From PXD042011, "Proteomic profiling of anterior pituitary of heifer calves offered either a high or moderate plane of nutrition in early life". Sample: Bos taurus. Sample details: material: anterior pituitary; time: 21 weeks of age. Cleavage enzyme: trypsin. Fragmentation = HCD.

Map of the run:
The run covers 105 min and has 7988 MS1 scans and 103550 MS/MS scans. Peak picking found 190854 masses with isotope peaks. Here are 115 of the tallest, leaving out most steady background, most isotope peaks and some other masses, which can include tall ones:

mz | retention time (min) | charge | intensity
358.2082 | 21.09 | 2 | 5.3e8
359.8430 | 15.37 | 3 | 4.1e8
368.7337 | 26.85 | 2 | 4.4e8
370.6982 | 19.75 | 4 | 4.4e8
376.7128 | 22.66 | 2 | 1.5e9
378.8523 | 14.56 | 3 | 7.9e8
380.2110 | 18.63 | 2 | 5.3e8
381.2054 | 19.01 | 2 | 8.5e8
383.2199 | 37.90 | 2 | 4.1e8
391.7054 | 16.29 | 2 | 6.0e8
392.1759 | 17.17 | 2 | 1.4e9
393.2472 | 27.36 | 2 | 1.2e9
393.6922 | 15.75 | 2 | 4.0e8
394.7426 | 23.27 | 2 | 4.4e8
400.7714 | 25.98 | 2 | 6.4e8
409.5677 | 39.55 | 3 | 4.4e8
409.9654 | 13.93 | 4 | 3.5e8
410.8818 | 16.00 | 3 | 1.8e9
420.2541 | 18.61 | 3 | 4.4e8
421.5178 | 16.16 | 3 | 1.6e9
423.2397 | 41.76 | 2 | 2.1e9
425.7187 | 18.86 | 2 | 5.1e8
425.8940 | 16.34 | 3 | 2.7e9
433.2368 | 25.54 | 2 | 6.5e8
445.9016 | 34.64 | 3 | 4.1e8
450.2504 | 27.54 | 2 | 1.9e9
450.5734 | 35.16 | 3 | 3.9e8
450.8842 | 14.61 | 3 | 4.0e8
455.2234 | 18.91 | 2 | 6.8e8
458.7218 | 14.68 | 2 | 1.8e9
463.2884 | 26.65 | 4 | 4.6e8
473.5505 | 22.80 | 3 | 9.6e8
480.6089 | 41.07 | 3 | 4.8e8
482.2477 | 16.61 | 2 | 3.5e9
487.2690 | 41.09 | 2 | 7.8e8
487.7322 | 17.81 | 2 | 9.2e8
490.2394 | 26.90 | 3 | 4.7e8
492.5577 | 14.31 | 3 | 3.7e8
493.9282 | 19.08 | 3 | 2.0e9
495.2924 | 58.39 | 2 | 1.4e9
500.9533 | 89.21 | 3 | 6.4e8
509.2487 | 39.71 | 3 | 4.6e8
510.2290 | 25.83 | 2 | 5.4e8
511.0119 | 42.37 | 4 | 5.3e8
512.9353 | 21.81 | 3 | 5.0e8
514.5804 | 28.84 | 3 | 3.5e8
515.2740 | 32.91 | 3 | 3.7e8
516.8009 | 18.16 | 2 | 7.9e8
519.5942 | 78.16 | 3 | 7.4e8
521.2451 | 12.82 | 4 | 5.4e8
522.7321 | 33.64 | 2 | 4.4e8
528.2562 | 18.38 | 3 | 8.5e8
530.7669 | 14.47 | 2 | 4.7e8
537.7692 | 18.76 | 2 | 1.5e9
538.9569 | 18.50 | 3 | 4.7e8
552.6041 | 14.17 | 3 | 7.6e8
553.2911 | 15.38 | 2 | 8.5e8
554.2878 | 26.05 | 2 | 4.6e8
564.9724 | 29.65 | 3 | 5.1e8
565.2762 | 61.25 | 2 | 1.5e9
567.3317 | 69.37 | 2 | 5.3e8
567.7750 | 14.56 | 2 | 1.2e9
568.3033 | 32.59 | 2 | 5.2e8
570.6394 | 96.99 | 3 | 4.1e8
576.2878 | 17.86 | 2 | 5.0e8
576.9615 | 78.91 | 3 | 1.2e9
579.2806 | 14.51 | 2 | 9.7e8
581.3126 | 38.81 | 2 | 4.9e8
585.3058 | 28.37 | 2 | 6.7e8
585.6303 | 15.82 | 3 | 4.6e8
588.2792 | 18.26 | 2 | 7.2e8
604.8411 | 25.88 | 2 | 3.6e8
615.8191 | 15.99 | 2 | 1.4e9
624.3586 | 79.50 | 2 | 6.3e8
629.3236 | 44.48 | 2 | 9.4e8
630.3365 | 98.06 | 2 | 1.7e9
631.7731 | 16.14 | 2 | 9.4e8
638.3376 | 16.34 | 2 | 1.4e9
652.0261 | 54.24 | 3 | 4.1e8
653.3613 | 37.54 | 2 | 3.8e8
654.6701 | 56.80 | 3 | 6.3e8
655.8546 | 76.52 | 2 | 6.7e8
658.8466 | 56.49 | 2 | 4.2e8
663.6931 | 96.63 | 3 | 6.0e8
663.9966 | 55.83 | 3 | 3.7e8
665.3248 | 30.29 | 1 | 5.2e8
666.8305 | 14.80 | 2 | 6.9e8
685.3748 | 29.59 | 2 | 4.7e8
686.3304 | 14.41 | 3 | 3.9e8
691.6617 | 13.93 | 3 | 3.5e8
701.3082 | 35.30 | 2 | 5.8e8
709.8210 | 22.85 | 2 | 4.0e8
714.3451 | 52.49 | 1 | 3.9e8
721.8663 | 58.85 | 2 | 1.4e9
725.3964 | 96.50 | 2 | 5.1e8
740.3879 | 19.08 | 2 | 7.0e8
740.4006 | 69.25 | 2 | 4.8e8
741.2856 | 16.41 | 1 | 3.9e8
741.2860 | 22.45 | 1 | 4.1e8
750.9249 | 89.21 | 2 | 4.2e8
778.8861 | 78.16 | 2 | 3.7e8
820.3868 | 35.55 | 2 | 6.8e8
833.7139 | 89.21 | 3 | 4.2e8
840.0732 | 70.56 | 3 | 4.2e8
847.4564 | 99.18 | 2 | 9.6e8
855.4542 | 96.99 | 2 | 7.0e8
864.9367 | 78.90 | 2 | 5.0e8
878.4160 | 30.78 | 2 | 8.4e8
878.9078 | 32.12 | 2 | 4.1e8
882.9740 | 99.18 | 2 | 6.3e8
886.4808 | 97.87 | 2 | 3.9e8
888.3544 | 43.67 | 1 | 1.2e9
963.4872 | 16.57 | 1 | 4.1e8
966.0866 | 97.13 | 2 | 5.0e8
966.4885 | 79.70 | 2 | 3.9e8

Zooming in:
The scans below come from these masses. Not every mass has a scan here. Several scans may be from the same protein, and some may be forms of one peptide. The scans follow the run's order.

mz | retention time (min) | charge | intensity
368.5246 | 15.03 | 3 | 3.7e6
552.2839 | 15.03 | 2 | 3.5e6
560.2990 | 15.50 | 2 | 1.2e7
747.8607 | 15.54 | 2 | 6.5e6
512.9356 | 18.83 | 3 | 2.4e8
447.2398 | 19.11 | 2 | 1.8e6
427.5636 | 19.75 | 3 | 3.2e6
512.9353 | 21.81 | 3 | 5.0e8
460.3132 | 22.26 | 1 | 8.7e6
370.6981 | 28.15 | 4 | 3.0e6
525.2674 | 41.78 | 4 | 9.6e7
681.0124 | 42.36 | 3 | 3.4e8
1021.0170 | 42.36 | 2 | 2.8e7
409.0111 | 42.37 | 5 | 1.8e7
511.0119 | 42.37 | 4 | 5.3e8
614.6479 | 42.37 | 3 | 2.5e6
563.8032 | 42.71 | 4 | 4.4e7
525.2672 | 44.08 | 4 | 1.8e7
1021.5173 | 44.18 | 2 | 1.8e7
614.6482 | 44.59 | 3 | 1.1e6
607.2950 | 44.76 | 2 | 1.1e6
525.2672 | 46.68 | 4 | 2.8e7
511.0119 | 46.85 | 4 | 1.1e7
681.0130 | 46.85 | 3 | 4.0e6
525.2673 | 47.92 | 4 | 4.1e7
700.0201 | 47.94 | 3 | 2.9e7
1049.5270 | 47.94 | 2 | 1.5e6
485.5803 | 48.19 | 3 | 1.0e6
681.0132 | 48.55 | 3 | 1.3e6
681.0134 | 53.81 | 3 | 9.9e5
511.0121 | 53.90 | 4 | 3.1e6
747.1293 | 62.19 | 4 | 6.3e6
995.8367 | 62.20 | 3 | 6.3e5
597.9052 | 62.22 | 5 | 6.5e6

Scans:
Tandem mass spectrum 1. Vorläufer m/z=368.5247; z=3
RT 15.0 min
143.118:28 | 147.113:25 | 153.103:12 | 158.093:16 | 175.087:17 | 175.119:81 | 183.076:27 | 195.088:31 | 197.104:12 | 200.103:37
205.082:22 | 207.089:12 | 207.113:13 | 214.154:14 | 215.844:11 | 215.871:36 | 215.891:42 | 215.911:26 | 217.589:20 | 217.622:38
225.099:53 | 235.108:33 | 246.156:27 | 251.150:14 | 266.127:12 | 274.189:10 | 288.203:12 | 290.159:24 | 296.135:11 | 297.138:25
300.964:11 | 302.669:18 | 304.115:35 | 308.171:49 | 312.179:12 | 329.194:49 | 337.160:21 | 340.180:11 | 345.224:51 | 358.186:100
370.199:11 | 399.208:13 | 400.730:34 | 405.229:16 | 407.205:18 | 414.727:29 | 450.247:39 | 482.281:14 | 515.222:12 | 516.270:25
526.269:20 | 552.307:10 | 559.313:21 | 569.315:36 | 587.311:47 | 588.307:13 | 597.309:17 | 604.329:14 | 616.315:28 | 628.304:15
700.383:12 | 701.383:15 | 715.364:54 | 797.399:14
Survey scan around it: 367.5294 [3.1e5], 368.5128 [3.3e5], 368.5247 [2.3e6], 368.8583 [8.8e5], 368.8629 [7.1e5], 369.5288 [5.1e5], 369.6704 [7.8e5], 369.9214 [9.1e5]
Labelled peaks: 205.082 [y2 +AD], 200.103 [b2 +AQ], 337.160 [b3 +H], 450.247 [b4 +L], 587.311 [b5 +H], 715.364 [b6 +Q], 358.186 [b6^2], 414.727 [b7^2 +L], 183.076 [b2-17], 559.313 [a5], 516.270 [int. QHLH]
Proposed peptide: AQHLHQLAAD - 0.99

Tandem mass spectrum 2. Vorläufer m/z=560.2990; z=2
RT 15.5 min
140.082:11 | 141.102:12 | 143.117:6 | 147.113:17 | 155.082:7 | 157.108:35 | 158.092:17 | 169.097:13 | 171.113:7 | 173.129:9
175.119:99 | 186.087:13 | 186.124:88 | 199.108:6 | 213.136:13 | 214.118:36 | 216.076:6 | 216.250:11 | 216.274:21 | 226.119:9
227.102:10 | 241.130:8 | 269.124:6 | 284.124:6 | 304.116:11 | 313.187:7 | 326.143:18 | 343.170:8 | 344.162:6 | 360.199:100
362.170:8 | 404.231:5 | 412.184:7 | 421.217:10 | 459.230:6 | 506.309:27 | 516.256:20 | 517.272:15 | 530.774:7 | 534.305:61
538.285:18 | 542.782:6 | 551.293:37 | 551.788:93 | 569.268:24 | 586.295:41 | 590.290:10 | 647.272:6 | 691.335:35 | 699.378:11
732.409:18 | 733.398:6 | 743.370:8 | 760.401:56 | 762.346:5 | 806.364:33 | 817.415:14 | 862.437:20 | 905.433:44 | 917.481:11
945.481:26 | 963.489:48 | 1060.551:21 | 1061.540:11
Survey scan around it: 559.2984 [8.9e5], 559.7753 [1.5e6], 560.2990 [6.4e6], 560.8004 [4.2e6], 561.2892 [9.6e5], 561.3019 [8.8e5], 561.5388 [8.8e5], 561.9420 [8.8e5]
Labelled peaks: 175.119 [y1 +R], 360.199 [y3 +GQ], 586.295 [y5 +PE], 699.378 [y6 +I], 862.437 [y7 +Y], 963.489 [y8 +T], 421.217 [b3 +RTY], 534.305 [b4 +I], 760.401 [b6 +PE], 817.415 [b7 +G], 945.481 [b8 +Q], 157.108 [y1-18], 158.092 [y1-17], 343.170 [y3-17], 569.268 [y5-17], 241.130 [b2-17], 517.272 [b4-17], 743.370 [b6-17], 506.309 [a4], 732.409 [a6], 917.481 [a8], 551.293 [precursor-18^2], 551.788 [precursor-17^2], 186.087 [int. GQ], 199.108 [int. PE-28], 227.102 [int. PE], 284.124 [int. PEG], 412.184 [int. PEGQ]
Proposed peptide: RTYIPEGQR - 0.99

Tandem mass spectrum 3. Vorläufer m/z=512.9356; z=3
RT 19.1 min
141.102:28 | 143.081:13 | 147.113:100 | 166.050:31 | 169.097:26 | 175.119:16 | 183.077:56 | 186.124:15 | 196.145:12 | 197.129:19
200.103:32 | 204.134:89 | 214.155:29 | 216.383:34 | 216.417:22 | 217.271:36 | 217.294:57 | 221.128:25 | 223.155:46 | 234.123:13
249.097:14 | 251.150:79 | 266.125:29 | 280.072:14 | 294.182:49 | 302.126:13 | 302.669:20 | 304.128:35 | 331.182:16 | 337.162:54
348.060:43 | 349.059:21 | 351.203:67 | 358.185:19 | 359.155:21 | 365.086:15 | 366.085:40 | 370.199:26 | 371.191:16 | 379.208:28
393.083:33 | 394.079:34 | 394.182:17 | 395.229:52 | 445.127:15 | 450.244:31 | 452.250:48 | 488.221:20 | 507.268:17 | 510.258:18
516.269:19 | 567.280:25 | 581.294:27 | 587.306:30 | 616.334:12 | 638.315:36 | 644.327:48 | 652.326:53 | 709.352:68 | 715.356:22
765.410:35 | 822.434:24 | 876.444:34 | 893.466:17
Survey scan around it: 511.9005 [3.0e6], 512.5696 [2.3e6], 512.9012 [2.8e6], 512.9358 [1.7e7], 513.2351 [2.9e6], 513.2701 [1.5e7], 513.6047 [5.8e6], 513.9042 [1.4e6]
Labelled peaks: 204.134 [y1 +K(+57.02)], 351.203 [y2 +F], 452.250 [y3 +T], 567.280 [y4 +D], 638.315 [y5 +A], 709.352 [y6 +A], 822.434 [y7 +L], 200.103 [b2 +AQ], 337.162 [b3 +H], 450.244 [b4 +L], 587.306 [b5 +H], 715.356 [b6 +Q], 358.185 [b6^2], 186.124 [y1-18], 183.077 [b2-17], 359.155 [int. AADT], 371.191 [int. LAAD], 379.208 [int. QHL], 516.269 [int. QHLH]
Proposed peptide: AQHLHQLAADTFK(+57.02) - 0.35; alternatively AQHLH(+57.02)QLAADTFK - 0.15; alternatively AQHLHQLAAD(+57.02)TFK - 0.10; alternatively AQH(+57.02)LHQLAADTFK - 0.10; alternatively something else - 0.30

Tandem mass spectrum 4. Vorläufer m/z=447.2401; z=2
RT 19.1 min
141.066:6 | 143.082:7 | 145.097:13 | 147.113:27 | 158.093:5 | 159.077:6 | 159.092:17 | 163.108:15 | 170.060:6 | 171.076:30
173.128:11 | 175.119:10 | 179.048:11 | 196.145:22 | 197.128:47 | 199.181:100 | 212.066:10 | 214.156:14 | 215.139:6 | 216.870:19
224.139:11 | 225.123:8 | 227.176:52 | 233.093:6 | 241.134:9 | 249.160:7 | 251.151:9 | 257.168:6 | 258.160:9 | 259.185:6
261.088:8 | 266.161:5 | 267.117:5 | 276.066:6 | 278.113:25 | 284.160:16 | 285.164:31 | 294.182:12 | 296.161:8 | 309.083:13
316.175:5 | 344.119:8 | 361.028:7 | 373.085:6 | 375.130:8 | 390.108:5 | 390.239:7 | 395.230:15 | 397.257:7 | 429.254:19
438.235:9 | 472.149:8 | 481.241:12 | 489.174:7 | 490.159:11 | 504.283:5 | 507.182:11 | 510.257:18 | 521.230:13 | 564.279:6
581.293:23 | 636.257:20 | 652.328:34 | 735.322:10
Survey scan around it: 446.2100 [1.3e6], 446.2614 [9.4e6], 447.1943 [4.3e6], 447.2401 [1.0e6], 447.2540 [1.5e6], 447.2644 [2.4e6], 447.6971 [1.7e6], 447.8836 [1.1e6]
Labelled peaks: 147.113 [y1 +K], 294.182 [y2 +F], 395.230 [y3 +T], 510.257 [y4 +D], 581.293 [y5 +A], 652.328 [y6 +A], 224.139 [b2-18], 225.123 [b2-17], 296.161 [b3-17], 481.241 [b5-18], 214.156 [a2], 438.235 [precursor-18^2]
Proposed peptide: QLAADTFK - 0.99

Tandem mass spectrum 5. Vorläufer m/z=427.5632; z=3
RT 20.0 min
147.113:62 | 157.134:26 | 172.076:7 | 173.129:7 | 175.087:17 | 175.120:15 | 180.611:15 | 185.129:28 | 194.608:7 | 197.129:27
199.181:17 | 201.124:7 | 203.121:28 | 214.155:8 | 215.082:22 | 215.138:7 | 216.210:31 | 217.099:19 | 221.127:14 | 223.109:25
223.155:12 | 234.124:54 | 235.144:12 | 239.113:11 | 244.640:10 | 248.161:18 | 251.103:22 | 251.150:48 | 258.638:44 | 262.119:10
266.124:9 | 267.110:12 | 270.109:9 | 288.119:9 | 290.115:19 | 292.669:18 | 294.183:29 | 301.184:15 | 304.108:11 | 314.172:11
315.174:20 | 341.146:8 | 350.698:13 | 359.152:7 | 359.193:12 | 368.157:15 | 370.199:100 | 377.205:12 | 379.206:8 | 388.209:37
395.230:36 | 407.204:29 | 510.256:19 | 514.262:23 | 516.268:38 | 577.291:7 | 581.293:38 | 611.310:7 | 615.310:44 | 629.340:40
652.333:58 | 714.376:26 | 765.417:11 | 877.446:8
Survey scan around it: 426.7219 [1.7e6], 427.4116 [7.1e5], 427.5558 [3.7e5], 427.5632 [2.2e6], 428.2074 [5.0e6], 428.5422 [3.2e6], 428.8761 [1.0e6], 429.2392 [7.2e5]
Against scan 4, the neutral mass is about 387.20 Da heavier. The peaks in common include scan 4's y1, y2, y3, y4, y5 and y6.
Labelled peaks: 147.113 [y1 +K], 294.183 [y2 +F], 395.230 [y3 +T], 510.256 [y4 +D], 581.293 [y5 +A], 652.333 [y6 +A], 765.417 [y7 +L], 251.150 [b2 +HL], 388.209 [b3 +H], 194.608 [b3^2], 516.268 [b4 +Q], 258.638 [b4^2], 350.698 [b6^2 +LA], 370.199 [b3-18], 223.155 [a2], 157.134 [int. LA-28], 185.129 [int. LA], 266.124 [int. HQ], 270.109 [int. ADT-18], 288.119 [int. ADT], 379.206 [int. LHQ]
Proposed peptide: HLHQLAADTFK - 0.99

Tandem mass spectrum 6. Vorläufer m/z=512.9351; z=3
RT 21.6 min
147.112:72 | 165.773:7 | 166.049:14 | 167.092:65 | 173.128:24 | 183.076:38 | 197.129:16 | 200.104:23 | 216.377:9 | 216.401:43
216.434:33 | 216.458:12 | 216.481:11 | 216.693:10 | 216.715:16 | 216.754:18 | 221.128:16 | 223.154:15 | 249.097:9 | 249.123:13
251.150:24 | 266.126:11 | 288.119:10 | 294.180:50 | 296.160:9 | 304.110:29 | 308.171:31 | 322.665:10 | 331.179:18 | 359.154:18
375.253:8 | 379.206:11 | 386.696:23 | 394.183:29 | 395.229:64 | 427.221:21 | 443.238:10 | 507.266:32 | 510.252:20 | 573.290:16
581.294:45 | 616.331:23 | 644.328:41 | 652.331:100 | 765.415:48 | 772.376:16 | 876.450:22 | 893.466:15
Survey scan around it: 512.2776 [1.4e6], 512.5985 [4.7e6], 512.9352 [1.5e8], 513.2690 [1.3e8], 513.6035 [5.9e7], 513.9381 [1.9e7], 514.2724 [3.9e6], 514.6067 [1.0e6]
Relative to scan 5, the neutral mass is about 256.12 Da heavier. The peaks in common include that scan's y1, y2, y3, y4, y5, y6 and y7. Shifted by that mass, divided by the ion's charge: that scan's b2 to 507.266 (b4 here), b3 to 644.328 (b5 here), b3^2 to 322.665 (b5^2 here), b4 to 772.376 (b6 here), b4^2 to 386.696 (b6^2 here).
Labelled peaks: 147.112 [y1 +K], 294.180 [y2 +F], 395.229 [y3 +T], 510.252 [y4 +D], 581.294 [y5 +A], 652.331 [y6 +A], 765.415 [y7 +L], 893.466 [y8 +Q], 200.104 [b2 +AQ], 394.183 [b3 +H(+57.02)], 507.266 [b4 +L], 644.328 [b5 +H], 322.665 [b5^2], 772.376 [b6 +Q], 386.696 [b6^2], 443.238 [b7^2 +L], 876.450 [y8-17], 183.076 [b2-17], 616.331 [a5], 221.128 [int. TF-28], 223.154 [int. LH-28], 249.123 [int. TF], 251.150 [int. LH], 266.126 [int. HQ], 288.119 [int. ADT], 308.171 [int. H(+57.02)L], 359.154 [int. AADT], 379.206 [int. LHQ], 573.290 [int. QH(+57.02)LH]
Proposed peptide: AQH(+57.02)LHQLAADTFK - 0.65; alternatively (+57.02)-AQHLHQLAADTFK - 0.25

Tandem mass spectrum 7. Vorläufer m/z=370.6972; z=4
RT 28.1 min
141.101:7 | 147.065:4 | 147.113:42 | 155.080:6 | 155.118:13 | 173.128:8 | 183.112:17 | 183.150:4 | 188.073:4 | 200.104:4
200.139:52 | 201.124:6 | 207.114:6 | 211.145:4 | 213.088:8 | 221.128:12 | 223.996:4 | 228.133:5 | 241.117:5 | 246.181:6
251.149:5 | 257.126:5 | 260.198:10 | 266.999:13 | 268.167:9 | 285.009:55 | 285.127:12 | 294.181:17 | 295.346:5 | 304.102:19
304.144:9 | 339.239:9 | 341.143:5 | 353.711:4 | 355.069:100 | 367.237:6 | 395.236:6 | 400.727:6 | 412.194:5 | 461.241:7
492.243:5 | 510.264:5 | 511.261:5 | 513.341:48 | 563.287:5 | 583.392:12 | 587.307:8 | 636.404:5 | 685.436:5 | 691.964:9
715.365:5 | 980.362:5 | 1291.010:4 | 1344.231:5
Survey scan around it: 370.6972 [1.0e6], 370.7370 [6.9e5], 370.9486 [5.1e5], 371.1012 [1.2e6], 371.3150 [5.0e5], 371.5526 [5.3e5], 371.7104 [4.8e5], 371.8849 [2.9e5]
Compared with scan 5, the neutral mass is about 199.09 Da heavier. The peaks in common include that scan's y1, y2, y3 and y4. Moved by the same mass: that scan's b3 to 587.307 (b5 here), b4 to 715.365 (b6 here).
Labelled peaks: 147.113 [y1 +K], 294.181 [y2 +F], 395.236 [y3 +T], 510.264 [y4 +D], 200.104 [b2 +AQ], 587.307 [b5 +HLH], 715.365 [b6 +Q], 492.243 [y4-18], 563.287 [y5-18]
Proposed peptide: AQHLHQLAADTFK - 0.99

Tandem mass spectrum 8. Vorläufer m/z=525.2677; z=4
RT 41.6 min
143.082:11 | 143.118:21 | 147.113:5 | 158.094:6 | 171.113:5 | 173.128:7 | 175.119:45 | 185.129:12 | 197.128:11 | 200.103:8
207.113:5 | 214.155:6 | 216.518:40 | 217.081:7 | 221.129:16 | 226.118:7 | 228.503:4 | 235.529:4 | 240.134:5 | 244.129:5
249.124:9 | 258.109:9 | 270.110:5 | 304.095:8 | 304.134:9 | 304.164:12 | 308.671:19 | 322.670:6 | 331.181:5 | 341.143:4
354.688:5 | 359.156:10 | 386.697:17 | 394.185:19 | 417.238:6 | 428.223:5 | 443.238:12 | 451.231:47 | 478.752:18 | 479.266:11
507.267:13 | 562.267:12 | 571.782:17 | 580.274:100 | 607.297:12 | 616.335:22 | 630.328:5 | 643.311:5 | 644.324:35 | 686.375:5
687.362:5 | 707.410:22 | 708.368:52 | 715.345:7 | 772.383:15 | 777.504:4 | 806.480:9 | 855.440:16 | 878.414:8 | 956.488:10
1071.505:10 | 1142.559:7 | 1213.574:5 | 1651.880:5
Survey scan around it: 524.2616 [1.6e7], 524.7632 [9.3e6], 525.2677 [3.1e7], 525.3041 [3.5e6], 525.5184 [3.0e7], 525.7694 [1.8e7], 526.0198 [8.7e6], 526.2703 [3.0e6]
Labelled peaks: 175.119 [y1 +R], 304.164 [y2 +E], 451.231 [y3 +F], 226.118 [y3^2], 580.274 [y4 +E], 708.368 [y5 +K], 354.688 [y5^2], 855.440 [y6 +F], 428.223 [y6^2], 1071.505 [y8 +DT], 1213.574 [y10 +AA], 607.297 [y10^2], 394.185 [b3 +(+57.02)-AQH], 507.267 [b4 +L], 644.324 [b5 +H], 322.670 [b5^2], 772.383 [b6 +Q], 386.697 [b6^2], 443.238 [b7^2 +L], 956.488 [b8 +A], 478.752 [b8^2], 1142.559 [b10 +AD], 571.782 [b10^2], 158.094 [y1-17], 562.267 [y4-18], 616.335 [a5], 143.082 [int. AA], 185.129 [int. LA], 217.081 [int. DT], 221.129 [int. TF-28], 249.124 [int. TF], 258.109 [int. AAD], 359.156 [int. AADT]
Proposed peptide: (+57.02)-AQHLHQLAADTFKEFER - 0.80; alternatively AQH(+57.02)LHQLAADTFKEFER - 0.10

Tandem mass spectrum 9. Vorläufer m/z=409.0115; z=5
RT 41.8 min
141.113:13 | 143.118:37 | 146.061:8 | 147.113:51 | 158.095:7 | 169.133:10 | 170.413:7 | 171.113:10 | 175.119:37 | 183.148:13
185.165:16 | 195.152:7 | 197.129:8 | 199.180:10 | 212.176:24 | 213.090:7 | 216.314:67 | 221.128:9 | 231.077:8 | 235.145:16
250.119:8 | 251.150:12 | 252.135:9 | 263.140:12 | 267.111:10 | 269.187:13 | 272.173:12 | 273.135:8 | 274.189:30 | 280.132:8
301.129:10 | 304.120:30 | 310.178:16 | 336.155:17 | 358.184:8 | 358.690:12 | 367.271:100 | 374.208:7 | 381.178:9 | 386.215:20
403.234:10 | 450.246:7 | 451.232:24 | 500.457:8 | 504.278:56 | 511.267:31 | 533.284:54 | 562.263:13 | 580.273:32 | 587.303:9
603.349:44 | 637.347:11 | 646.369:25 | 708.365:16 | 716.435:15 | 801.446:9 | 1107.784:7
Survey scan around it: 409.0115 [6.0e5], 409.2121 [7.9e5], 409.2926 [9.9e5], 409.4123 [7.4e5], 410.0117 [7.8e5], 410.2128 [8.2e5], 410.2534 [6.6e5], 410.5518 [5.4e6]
Compared with scan 1, the neutral mass is about 937.47 Da heavier. Shared peaks include that scan's b4, b5 and b6^2.
Labelled peaks: 175.119 [y1 +R], 451.232 [y3 +FE], 580.273 [y4 +E], 708.365 [y5 +K], 450.246 [b4], 587.303 [b5 +H], 358.184 [b6^2 +Q], 158.095 [y1-17], 562.263 [y4-18]
Proposed peptide: AQHLHQLAADTFKEFER - 0.90

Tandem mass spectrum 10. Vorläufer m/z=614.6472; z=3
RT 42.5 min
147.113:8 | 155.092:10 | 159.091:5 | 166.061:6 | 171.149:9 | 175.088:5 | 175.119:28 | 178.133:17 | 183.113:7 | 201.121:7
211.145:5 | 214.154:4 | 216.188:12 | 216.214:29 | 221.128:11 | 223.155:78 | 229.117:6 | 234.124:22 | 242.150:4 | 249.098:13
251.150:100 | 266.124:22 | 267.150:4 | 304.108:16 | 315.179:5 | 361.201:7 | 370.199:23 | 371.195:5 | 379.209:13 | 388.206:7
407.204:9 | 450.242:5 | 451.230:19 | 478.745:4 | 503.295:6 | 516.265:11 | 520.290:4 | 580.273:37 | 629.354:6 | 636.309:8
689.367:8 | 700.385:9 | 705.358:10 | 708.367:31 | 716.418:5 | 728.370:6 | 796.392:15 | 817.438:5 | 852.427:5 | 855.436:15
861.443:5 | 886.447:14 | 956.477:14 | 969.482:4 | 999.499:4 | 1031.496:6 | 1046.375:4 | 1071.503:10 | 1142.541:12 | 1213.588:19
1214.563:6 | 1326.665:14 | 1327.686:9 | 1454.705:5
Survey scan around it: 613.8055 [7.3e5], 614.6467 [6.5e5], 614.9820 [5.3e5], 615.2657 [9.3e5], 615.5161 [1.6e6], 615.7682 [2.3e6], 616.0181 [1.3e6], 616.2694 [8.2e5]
Relative to scan 9, this peptide measures about 199.10 Da lighter. The two peak together, so the shorter may have broken off the longer in the ion source. The peaks in common include that scan's y1, y3, y4 and y5. Shifted by that mass: that scan's b4 to 251.150 (b2 here), b5 to 388.206 (b3 here).
Labelled peaks: 175.119 [y1 +R], 451.230 [y3 +FE], 580.273 [y4 +E], 708.367 [y5 +K], 855.436 [y6 +F], 956.477 [y7 +T], 478.745 [y7^2], 1071.503 [y8 +D], 1142.541 [y9 +A], 1213.588 [y10 +A], 1326.665 [y11 +L], 1454.705 [y12 +Q], 796.392 [y13^2 +H], 251.150 [b2 +HL], 388.206 [b3 +H], 516.265 [b4 +Q], 629.354 [b5 +L], 315.179 [b5^2], 700.385 [b6 +A], 886.447 [b8 +AD], 370.199 [b3-18], 969.482 [b9-18], 223.155 [a2], 214.154 [int. QL-28], 242.150 [int. QL], 266.124 [int. HQ], 379.209 [int. LHQ], 450.242 [int. HQLA]
Proposed peptide: HLHQLAADTFKEFER - 0.99

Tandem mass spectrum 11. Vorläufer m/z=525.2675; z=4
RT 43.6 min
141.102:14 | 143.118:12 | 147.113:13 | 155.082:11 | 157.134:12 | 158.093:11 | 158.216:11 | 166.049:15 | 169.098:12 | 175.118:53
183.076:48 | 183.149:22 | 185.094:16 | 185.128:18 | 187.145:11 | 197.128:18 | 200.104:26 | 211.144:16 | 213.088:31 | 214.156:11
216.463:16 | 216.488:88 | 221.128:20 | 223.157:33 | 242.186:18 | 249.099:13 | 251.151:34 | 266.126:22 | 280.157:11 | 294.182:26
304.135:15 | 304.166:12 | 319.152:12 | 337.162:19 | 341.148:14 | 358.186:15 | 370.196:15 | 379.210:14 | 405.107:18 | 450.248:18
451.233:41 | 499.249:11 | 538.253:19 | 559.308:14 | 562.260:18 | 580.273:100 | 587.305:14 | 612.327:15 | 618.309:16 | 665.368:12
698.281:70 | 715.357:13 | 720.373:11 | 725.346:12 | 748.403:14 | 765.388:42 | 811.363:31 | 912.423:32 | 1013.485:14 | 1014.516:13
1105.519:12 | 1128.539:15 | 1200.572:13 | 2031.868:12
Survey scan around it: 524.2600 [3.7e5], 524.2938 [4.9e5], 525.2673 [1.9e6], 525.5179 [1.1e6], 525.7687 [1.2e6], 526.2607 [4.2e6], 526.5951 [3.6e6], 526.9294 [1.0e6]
Against scan 9, the neutral mass is about 57.02 Da heavier. Shared peaks include that scan's b4, b5, b6^2, y1, y3 and y4. Shifted by that mass: scan 9's y5 to 765.388.
Labelled peaks: 175.118 [y1 +R], 304.166 [y2 +E], 451.233 [y3 +F], 580.273 [y4 +E], 765.388 [y5 +K(+57.02)], 1013.485 [y7 +TF], 1128.539 [y8 +D], 200.104 [b2 +AQ], 337.162 [b3 +H], 450.248 [b4 +L], 587.305 [b5 +H], 715.357 [b6 +Q], 358.186 [b6^2], 158.093 [y1-17], 562.260 [y4-18], 183.076 [b2-17], 319.152 [b3-18], 559.308 [a5], 379.210 [int. QHL]
Proposed peptide: AQHLHQLAADTFK(+57.02)EFER - 0.75; alternatively something else - 0.25

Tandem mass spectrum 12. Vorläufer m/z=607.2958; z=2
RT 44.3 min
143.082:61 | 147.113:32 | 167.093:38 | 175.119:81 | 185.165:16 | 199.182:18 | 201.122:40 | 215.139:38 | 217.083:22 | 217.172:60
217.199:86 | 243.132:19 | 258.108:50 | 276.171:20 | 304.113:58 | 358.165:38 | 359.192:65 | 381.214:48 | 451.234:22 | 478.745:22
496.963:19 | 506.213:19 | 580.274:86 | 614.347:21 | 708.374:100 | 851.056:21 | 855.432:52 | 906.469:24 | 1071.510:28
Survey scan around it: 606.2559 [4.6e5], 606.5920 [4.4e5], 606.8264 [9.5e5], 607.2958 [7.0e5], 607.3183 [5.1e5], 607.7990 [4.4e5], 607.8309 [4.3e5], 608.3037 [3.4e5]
Compared with scan 10, the neutral mass is about 628.34 Da lighter. The peaks in common include scan 10's y1, y3, y4, y5, y6, y7^2 and y8. Moved by the same mass: scan 10's b8 to 258.108 (b3 here).
Labelled peaks: 175.119 [y1 +R], 451.234 [y3 +FE], 580.274 [y4 +E], 708.374 [y5 +K], 855.432 [y6 +F], 478.745 [y7^2 +T], 1071.510 [y8 +D], 143.082 [b2 +AA], 258.108 [b3 +D], 217.083 [int. DT], 276.171 [int. FK]
Proposed peptide: AADTFKEFER - 0.99

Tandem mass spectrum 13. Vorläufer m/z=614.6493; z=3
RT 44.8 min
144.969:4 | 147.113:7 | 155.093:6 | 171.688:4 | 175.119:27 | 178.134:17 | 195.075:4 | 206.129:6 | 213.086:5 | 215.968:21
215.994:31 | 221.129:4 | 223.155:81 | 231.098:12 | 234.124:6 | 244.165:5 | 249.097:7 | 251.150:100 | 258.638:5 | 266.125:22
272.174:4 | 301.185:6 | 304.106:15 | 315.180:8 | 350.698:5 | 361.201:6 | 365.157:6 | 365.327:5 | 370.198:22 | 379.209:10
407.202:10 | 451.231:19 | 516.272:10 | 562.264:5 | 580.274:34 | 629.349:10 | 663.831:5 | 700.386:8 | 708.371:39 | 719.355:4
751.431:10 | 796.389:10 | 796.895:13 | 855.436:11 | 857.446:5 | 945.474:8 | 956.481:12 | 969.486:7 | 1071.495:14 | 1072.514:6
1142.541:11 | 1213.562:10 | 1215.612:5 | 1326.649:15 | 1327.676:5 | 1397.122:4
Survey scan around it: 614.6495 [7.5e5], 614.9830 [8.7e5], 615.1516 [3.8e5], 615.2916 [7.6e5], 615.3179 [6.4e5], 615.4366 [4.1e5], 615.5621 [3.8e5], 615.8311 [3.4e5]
Same precursor as scan 10, but 2 min later. Recurring here: scan 10's y5, y6, y7, y8, y9, y10, y11 and y13^2.
Labelled peaks: 175.119 [y1 +R], 451.231 [y3 +FE], 580.274 [y4 +E], 708.371 [y5 +K], 855.436 [y6 +F], 956.481 [y7 +T], 1071.495 [y8 +D], 1142.541 [y9 +A], 1213.562 [y10 +A], 1326.649 [y11 +L], 663.831 [y11^2], 796.389 [y13^2 +HQ], 251.150 [b2 +HL], 516.272 [b4 +HQ], 258.638 [b4^2], 629.349 [b5 +L], 315.180 [b5^2], 700.386 [b6 +A], 350.698 [b6^2], 562.264 [y4-18], 719.355 [y12-17^2], 370.198 [b3-18], 969.486 [b9-18], 223.155 [a2], 266.125 [int. HQ], 379.209 [int. LHQ], 796.895 [y13^2 isotope]
Proposed peptide: HLHQLAADTFKEFER - 0.99

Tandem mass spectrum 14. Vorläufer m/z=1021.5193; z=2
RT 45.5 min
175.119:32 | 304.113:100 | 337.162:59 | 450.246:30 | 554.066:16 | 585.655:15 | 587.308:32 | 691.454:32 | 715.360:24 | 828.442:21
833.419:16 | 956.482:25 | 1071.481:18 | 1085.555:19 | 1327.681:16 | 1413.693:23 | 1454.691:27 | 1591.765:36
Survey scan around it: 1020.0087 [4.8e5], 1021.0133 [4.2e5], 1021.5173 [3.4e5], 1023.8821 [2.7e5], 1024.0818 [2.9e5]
Labelled peaks: 175.119 [y1 +R], 956.482 [y7], 1591.765 [y13], 337.162 [b3 +AQH], 450.246 [b4 +L], 587.308 [b5 +H], 715.360 [b6 +Q], 828.442 [b7 +L], 1085.555 [b10 +AAD]
Proposed peptide: AQHLHQLAADTFKEFER via the M+1 peak - 0.90

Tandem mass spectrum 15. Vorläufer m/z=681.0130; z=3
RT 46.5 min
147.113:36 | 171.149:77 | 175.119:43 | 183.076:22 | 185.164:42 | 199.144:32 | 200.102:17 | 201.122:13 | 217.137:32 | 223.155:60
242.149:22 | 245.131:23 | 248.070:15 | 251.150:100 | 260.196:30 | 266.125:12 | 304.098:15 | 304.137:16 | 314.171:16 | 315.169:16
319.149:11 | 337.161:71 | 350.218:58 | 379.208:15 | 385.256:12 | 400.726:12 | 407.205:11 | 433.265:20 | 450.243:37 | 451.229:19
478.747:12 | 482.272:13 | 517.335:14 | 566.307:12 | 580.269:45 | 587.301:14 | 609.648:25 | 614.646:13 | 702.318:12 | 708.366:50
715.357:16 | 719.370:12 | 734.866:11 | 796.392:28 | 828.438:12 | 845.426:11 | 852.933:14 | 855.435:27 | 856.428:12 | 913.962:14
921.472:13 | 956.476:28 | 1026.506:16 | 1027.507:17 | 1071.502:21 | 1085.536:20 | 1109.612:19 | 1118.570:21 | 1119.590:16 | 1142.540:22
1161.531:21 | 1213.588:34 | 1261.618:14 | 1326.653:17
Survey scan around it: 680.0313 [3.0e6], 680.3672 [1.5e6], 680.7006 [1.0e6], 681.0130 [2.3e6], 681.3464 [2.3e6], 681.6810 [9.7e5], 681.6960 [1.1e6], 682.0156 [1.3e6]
Same neutral mass as scan 9, at another charge, but 5 min later. Recurring here: scan 9's b4, b5, y1, y3, y4 and y5.
Labelled peaks: 175.119 [y1 +R], 451.229 [y3 +FE], 580.269 [y4 +E], 708.366 [y5 +K], 855.435 [y6 +F], 956.476 [y7 +T], 478.747 [y7^2], 1071.502 [y8 +D], 1142.540 [y9 +A], 1213.588 [y10 +A], 1326.653 [y11 +L], 796.392 [y13^2 +HQ], 852.933 [y14^2 +L], 921.472 [y15^2 +H], 614.646 [y15^3], 200.102 [b2 +AQ], 337.161 [b3 +H], 450.243 [b4 +L], 587.301 [b5 +H], 715.357 [b6 +Q], 828.438 [b7 +L], 1085.536 [b10 +AAD], 183.076 [b2-17], 319.149 [b3-18], 379.208 [int. QHL]
Proposed peptide: AQHLHQLAADTFKEFER - 0.99

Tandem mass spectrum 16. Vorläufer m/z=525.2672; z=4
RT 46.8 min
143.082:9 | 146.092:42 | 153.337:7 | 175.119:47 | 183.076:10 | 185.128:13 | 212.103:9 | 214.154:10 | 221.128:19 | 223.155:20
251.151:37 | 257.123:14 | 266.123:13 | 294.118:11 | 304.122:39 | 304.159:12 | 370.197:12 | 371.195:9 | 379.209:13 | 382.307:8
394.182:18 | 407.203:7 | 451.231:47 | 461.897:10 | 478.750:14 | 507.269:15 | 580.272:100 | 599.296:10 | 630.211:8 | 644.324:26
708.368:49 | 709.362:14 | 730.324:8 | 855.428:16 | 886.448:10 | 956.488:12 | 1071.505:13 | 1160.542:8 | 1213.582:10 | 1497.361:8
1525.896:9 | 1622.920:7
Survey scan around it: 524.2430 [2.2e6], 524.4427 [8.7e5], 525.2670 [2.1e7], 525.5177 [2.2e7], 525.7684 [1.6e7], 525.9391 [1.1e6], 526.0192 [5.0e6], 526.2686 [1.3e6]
Relative to scan 9, this peptide measures about 57.02 Da heavier. Recurring here: that scan's y1, y3, y4 and y5. Shifted by that mass: that scan's b4 to 507.269, b5 to 644.324.
Labelled peaks: 175.119 [y1 +R], 304.159 [y2 +E], 451.231 [y3 +F], 580.272 [y4 +E], 708.368 [y5 +K], 855.428 [y6 +F], 1071.505 [y8 +DT], 1213.582 [y10 +AA], 257.123 [b2 +(+57.02)-AQ], 394.182 [b3 +H], 507.269 [b4 +L], 644.324 [b5 +H], 956.488 [b8 +QLA], 478.750 [b8^2], 143.082 [int. AA], 185.128 [int. LA], 223.155 [int. HL-28], 251.151 [int. HL], 266.123 [int. QH], 379.209 [int. QHL]
Proposed peptide: (+57.02)-AQHLHQLAADTFKEFER - 0.70; alternatively something else - 0.30

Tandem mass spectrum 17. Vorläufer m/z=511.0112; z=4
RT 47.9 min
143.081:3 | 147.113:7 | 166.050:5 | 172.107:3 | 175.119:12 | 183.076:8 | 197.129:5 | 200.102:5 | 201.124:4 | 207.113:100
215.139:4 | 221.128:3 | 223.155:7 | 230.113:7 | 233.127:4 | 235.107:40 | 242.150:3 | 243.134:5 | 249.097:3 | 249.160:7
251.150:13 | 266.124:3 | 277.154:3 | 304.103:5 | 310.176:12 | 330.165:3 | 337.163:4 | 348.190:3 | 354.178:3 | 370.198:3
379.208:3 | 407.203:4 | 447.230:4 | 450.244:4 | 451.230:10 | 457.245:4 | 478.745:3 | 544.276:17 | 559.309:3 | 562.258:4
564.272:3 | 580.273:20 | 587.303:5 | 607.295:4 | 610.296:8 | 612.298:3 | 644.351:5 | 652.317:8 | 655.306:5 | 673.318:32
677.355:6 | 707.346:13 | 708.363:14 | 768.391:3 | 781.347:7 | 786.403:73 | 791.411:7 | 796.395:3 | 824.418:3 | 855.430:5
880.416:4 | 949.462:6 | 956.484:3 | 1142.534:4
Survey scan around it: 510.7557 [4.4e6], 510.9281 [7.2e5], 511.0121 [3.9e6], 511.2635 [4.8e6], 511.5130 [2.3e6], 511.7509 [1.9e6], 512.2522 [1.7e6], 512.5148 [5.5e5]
Same neutral mass as scan 15, in a different charge state. The peaks in common include scan 15's y3, y4, y5, y6, y7, y7^2, y9 and y13^2.
Labelled peaks: 175.119 [y1 +R], 451.230 [y3 +FE], 580.273 [y4 +E], 708.363 [y5 +K], 855.430 [y6 +F], 956.484 [y7 +T], 478.745 [y7^2], 1142.534 [y9 +AD], 607.295 [y10^2 +A], 796.395 [y13^2 +HQL], 200.102 [b2 +AQ], 337.163 [b3 +H], 450.244 [b4 +L], 587.303 [b5 +H], 562.258 [y4-18], 183.076 [b2-17], 172.107 [a2], 559.309 [a5]
Proposed peptide: AQHLHQLAADTFKEFER - 0.99
Another precursor seems to contribute: AYLESFYK (2+, m/z 510.76): 147.113 [y1], 235.107 [b2], 310.176 [y2], 348.190 [b3], 457.245 [y3], 544.276 [y4], 673.318 [y5], 786.403 [y6], 949.462 [y7]

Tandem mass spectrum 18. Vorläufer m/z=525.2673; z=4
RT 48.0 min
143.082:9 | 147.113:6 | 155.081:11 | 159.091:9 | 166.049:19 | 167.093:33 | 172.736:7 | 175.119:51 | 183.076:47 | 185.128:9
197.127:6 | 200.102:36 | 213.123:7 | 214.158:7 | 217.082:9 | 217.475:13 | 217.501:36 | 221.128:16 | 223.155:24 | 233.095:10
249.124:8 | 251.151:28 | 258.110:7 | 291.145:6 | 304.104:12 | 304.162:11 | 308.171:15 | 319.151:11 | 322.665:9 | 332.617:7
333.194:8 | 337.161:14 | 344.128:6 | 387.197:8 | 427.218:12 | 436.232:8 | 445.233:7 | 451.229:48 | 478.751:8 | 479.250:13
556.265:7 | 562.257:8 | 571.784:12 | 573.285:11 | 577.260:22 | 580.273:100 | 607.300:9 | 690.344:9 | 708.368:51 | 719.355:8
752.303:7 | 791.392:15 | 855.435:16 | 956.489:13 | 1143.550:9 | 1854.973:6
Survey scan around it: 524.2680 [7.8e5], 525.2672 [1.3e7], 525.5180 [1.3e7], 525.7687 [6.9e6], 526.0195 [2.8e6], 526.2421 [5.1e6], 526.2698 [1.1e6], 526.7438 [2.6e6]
Relative to scan 9, this peptide measures about 57.02 Da heavier. The peaks in common include scan 9's y1, y3, y4 and y5.
Labelled peaks: 175.119 [y1 +R], 304.162 [y2 +E], 451.229 [y3 +F], 580.273 [y4 +E], 708.368 [y5 +K], 855.435 [y6 +F], 607.300 [y10^2], 200.102 [b2 +AQ], 337.161 [b3 +H], 322.665 [b5^2 +LH(+57.02)], 956.489 [b8 +QLA], 478.751 [b8^2], 571.784 [b10^2 +AD], 562.257 [y4-18], 690.344 [y5-18], 719.355 [y12-17^2], 183.076 [b2-17], 319.151 [b3-18], 143.082 [int. AA], 185.128 [int. LA], 217.082 [int. DT], 221.128 [int. TF-28], 223.155 [int. HL-28], 249.124 [int. TF], 251.151 [int. HL], 258.110 [int. AAD], 308.171 [int. LH(+57.02)], 436.232 [int. LH(+57.02)Q], 573.285 [int. QHLH(+57.02)]
Proposed peptide: AQHLH(+57.02)QLAADTFKEFER - 0.70; alternatively something else - 0.30

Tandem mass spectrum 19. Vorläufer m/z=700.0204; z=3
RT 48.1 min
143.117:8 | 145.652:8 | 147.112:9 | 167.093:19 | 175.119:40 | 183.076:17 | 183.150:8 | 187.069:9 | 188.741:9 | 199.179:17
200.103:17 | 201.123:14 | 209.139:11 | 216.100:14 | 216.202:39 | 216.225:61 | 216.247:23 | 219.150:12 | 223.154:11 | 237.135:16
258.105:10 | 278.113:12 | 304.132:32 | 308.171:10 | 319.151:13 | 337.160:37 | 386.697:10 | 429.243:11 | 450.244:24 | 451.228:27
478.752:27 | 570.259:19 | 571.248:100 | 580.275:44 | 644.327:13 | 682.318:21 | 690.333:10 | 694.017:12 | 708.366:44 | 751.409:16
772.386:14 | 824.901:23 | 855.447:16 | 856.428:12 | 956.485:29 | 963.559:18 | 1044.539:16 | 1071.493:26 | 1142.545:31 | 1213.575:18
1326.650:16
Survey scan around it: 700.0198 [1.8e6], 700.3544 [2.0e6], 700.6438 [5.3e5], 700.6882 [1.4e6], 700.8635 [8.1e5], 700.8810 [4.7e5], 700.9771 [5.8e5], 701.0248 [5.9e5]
Compared with scan 9, the neutral mass is about 57.02 Da heavier. The peaks in common include that scan's b4, y1, y3, y4 and y5. Shifted by that mass, divided by the ion's charge: that scan's b5 to 644.327, b6^2 to 386.697.
Labelled peaks: 175.119 [y1 +R], 451.228 [y3 +FE], 580.275 [y4 +E], 708.366 [y5 +K], 855.447 [y6 +F], 956.485 [y7 +T], 1071.493 [y8 +D], 1142.545 [y9 +A], 1213.575 [y10 +A], 1326.650 [y11 +L], 824.901 [y13^2 +H(+57.02)Q], 200.103 [b2 +AQ], 337.160 [b3 +H], 450.244 [b4 +L], 644.327 [b5 +H(+57.02)], 772.386 [b6 +Q], 386.697 [b6^2], 478.752 [b8^2 +LA], 183.076 [b2-17], 319.151 [b3-18], 694.017 [precursor-18^3], 187.069 [int. AD], 308.171 [int. LH(+57.02)]
Proposed peptide: AQHLH(+57.02)QLAADTFKEFER - 0.90

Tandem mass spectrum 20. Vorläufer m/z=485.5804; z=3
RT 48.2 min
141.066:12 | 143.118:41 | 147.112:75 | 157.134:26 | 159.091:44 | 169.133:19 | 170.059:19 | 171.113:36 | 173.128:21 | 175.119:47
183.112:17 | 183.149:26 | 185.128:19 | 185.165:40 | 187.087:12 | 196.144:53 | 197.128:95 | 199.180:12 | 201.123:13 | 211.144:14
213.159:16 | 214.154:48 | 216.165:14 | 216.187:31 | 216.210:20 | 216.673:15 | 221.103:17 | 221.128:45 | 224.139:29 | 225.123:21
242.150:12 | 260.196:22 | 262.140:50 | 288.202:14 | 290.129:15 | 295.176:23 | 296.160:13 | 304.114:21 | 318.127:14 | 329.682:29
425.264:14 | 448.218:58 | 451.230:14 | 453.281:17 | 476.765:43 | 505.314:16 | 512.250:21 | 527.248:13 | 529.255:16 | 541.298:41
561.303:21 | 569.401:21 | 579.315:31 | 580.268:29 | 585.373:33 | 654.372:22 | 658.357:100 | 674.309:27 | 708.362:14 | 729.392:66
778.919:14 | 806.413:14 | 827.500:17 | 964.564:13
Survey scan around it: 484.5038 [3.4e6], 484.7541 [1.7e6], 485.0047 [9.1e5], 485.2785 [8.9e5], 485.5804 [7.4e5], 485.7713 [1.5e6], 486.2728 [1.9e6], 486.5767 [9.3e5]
Compared with scan 12, this peptide measures about 241.14 Da heavier. Shared peaks include that scan's y1, y3, y4 and y5.
Labelled peaks: 175.119 [y1 +R], 451.230 [y3 +FE], 580.268 [y4 +E], 708.362 [y5 +K], 242.150 [b2 +QL], 527.248 [y8-18^2], 224.139 [b2-18], 225.123 [b2-17], 295.176 [b3-18], 296.160 [b3-17], 214.154 [a2]
Proposed peptide: QLAADTFKEFER - 0.90

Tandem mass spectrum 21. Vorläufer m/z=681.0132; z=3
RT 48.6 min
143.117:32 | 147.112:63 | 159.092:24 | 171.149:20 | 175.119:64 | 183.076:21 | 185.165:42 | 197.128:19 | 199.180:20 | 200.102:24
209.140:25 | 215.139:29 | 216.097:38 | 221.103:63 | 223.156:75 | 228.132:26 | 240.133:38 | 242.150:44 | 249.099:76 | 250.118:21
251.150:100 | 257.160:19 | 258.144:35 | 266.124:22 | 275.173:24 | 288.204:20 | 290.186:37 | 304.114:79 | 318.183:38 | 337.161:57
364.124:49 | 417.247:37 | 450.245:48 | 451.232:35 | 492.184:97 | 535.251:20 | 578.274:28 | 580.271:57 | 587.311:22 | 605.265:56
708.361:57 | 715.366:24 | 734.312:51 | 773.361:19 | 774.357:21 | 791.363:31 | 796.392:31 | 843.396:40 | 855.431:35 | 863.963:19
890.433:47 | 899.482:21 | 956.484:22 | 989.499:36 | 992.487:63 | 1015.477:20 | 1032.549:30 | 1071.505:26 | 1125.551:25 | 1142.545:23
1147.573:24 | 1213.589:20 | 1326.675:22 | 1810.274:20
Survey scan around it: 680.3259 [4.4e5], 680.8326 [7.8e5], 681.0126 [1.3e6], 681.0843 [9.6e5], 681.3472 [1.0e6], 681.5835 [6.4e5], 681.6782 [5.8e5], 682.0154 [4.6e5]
The same precursor as scan 15, but 2 min later. Recurring here: scan 15's y5, y6, y7, y8, y9, y10, y11 and y13^2.
Labelled peaks: 175.119 [y1 +R], 451.232 [y3 +FE], 580.271 [y4 +E], 708.361 [y5 +K], 855.431 [y6 +F], 956.484 [y7 +T], 1071.505 [y8 +D], 1142.545 [y9 +A], 1213.589 [y10 +A], 1326.675 [y11 +L], 796.392 [y13^2 +HQ], 200.102 [b2 +AQ], 337.161 [b3 +H], 450.245 [b4 +L], 587.311 [b5 +H], 715.366 [b6 +Q], 899.482 [b8 +LA], 183.076 [b2-17]
Proposed peptide: AQHLHQLAADTFKEFER - 0.99

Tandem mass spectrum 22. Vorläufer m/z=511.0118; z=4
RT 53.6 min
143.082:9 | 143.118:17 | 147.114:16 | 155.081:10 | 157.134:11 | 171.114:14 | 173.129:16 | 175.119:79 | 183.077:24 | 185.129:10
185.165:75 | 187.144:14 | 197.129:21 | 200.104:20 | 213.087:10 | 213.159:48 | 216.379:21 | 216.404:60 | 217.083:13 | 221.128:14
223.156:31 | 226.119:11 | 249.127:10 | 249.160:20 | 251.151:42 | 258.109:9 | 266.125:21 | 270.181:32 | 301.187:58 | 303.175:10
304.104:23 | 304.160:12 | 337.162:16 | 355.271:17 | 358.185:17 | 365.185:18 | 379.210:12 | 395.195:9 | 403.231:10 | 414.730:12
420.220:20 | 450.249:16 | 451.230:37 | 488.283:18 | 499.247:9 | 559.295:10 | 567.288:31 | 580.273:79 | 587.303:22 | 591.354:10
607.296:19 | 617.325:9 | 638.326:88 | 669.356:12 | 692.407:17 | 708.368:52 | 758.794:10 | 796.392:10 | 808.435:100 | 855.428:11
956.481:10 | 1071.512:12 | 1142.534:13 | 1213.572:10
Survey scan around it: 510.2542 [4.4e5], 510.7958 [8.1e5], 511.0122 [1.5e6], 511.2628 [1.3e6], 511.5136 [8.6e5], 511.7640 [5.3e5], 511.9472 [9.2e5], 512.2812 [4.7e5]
The same neutral mass as scan 21, in a different charge state, but 5 min later. The peaks in common include scan 21's y4, y5, y6, y7, y8, y9, y10 and y13^2.
Labelled peaks: 175.119 [y1 +R], 304.160 [y2 +E], 451.230 [y3 +F], 226.119 [y3^2], 580.273 [y4 +E], 708.368 [y5 +K], 855.428 [y6 +F], 956.481 [y7 +T], 1071.512 [y8 +D], 1142.534 [y9 +A], 1213.572 [y10 +A], 607.296 [y10^2], 796.392 [y13^2 +HQL], 200.104 [b2 +AQ], 337.162 [b3 +H], 450.249 [b4 +L], 587.303 [b5 +H], 358.185 [b6^2 +Q], 414.730 [b7^2 +L], 183.077 [b2-17], 258.109 [int. AAD], 379.210 [int. QHL]
Proposed peptide: AQHLHQLAADTFKEFER - 0.99

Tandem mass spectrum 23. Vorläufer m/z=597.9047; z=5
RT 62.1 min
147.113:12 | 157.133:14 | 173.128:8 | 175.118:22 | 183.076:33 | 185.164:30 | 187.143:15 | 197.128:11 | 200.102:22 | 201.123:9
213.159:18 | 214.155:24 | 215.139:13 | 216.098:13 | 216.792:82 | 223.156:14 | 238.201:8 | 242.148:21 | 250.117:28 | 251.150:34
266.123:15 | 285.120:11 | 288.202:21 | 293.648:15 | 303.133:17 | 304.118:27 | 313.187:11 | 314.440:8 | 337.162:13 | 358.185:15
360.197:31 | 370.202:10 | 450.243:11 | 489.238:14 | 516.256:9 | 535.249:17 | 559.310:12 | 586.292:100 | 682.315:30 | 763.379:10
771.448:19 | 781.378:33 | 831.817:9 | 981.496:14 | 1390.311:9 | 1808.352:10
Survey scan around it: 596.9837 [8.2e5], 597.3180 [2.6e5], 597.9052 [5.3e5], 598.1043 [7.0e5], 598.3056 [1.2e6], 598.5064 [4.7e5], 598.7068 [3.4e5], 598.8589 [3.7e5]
Relative to scan 19, the neutral mass is about 887.45 Da heavier. Shared peaks include scan 19's b2, b3, b4 and y1.
Labelled peaks: 175.118 [y1 +R], 360.197 [y3 +GQ], 489.238 [y4 +E], 586.292 [y5 +P], 293.648 [y5^2], 200.102 [b2 +AQ], 337.162 [b3 +H], 450.243 [b4 +L], 358.185 [b6^2 +HQ], 183.076 [b2-17], 313.187 [int. QLA]
Proposed peptide: AQHLHQLAADTFKEFERTYIPEGQR - 0.90

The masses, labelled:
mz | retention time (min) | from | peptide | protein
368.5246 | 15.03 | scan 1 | AQHLHQLAAD | GH1
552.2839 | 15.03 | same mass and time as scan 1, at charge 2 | AQHLHQLAAD | GH1
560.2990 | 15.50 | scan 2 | RTYIPEGQR | GH1
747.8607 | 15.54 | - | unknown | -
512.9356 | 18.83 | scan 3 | AQHLHQLAADTFK(+57.02) (only a guess) | GH1, if the peptide is right
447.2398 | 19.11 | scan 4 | QLAADTFK | GH1
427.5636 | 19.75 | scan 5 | HLHQLAADTFK | GH1
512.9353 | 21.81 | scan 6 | AQH(+57.02)LHQLAADTFK (site uncertain) | GH1
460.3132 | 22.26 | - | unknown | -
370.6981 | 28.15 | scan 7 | AQHLHQLAADTFK | GH1
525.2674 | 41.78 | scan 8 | (+57.02)-AQHLHQLAADTFKEFER (site uncertain) | GH1
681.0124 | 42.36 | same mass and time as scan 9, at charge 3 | AQHLHQLAADTFKEFER | GH1
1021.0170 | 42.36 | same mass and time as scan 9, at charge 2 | AQHLHQLAADTFKEFER | GH1
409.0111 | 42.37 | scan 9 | AQHLHQLAADTFKEFER | GH1
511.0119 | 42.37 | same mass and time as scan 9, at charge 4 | AQHLHQLAADTFKEFER | GH1
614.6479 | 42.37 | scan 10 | HLHQLAADTFKEFER | GH1
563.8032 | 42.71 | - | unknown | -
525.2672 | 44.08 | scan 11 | AQHLHQLAADTFK(+57.02)EFER (uncertain) | GH1, if the peptide is right
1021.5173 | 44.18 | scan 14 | AQHLHQLAADTFKEFER via the M+1 peak | GH1
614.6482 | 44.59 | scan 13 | HLHQLAADTFKEFER | GH1
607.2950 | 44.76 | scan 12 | AADTFKEFER | GH1
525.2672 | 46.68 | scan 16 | (+57.02)-AQHLHQLAADTFKEFER (uncertain) | GH1, if the peptide is right
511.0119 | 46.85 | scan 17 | AQHLHQLAADTFKEFER | GH1
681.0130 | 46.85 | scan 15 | AQHLHQLAADTFKEFER | GH1
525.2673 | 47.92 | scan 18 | AQHLH(+57.02)QLAADTFKEFER (uncertain) | GH1, if the peptide is right
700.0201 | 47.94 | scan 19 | AQHLH(+57.02)QLAADTFKEFER | GH1
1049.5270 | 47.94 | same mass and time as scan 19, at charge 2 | AQHLH(+57.02)QLAADTFKEFER | GH1
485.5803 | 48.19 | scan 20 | QLAADTFKEFER | GH1
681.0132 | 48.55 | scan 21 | AQHLHQLAADTFKEFER | GH1
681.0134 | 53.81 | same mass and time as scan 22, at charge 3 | AQHLHQLAADTFKEFER | GH1
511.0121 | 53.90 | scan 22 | AQHLHQLAADTFKEFER | GH1
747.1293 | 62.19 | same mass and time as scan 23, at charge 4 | AQHLHQLAADTFKEFERTYIPEGQR | GH1
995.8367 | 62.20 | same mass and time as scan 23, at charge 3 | AQHLHQLAADTFKEFERTYIPEGQR | GH1
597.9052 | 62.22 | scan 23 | AQHLHQLAADTFKEFERTYIPEGQR | GH1

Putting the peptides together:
- Scans 1, 2, 4, 5, 6, 7, 8, 9, 10, 12, 13, 14, 15, 17, 19, 20, 21, 22 and 23: 10 peptides of Somatotropin (GH1, P01246). These scans cover residues 44-68 of its 217 residues. Scans 3, 11, 16 and 18 may belong here too.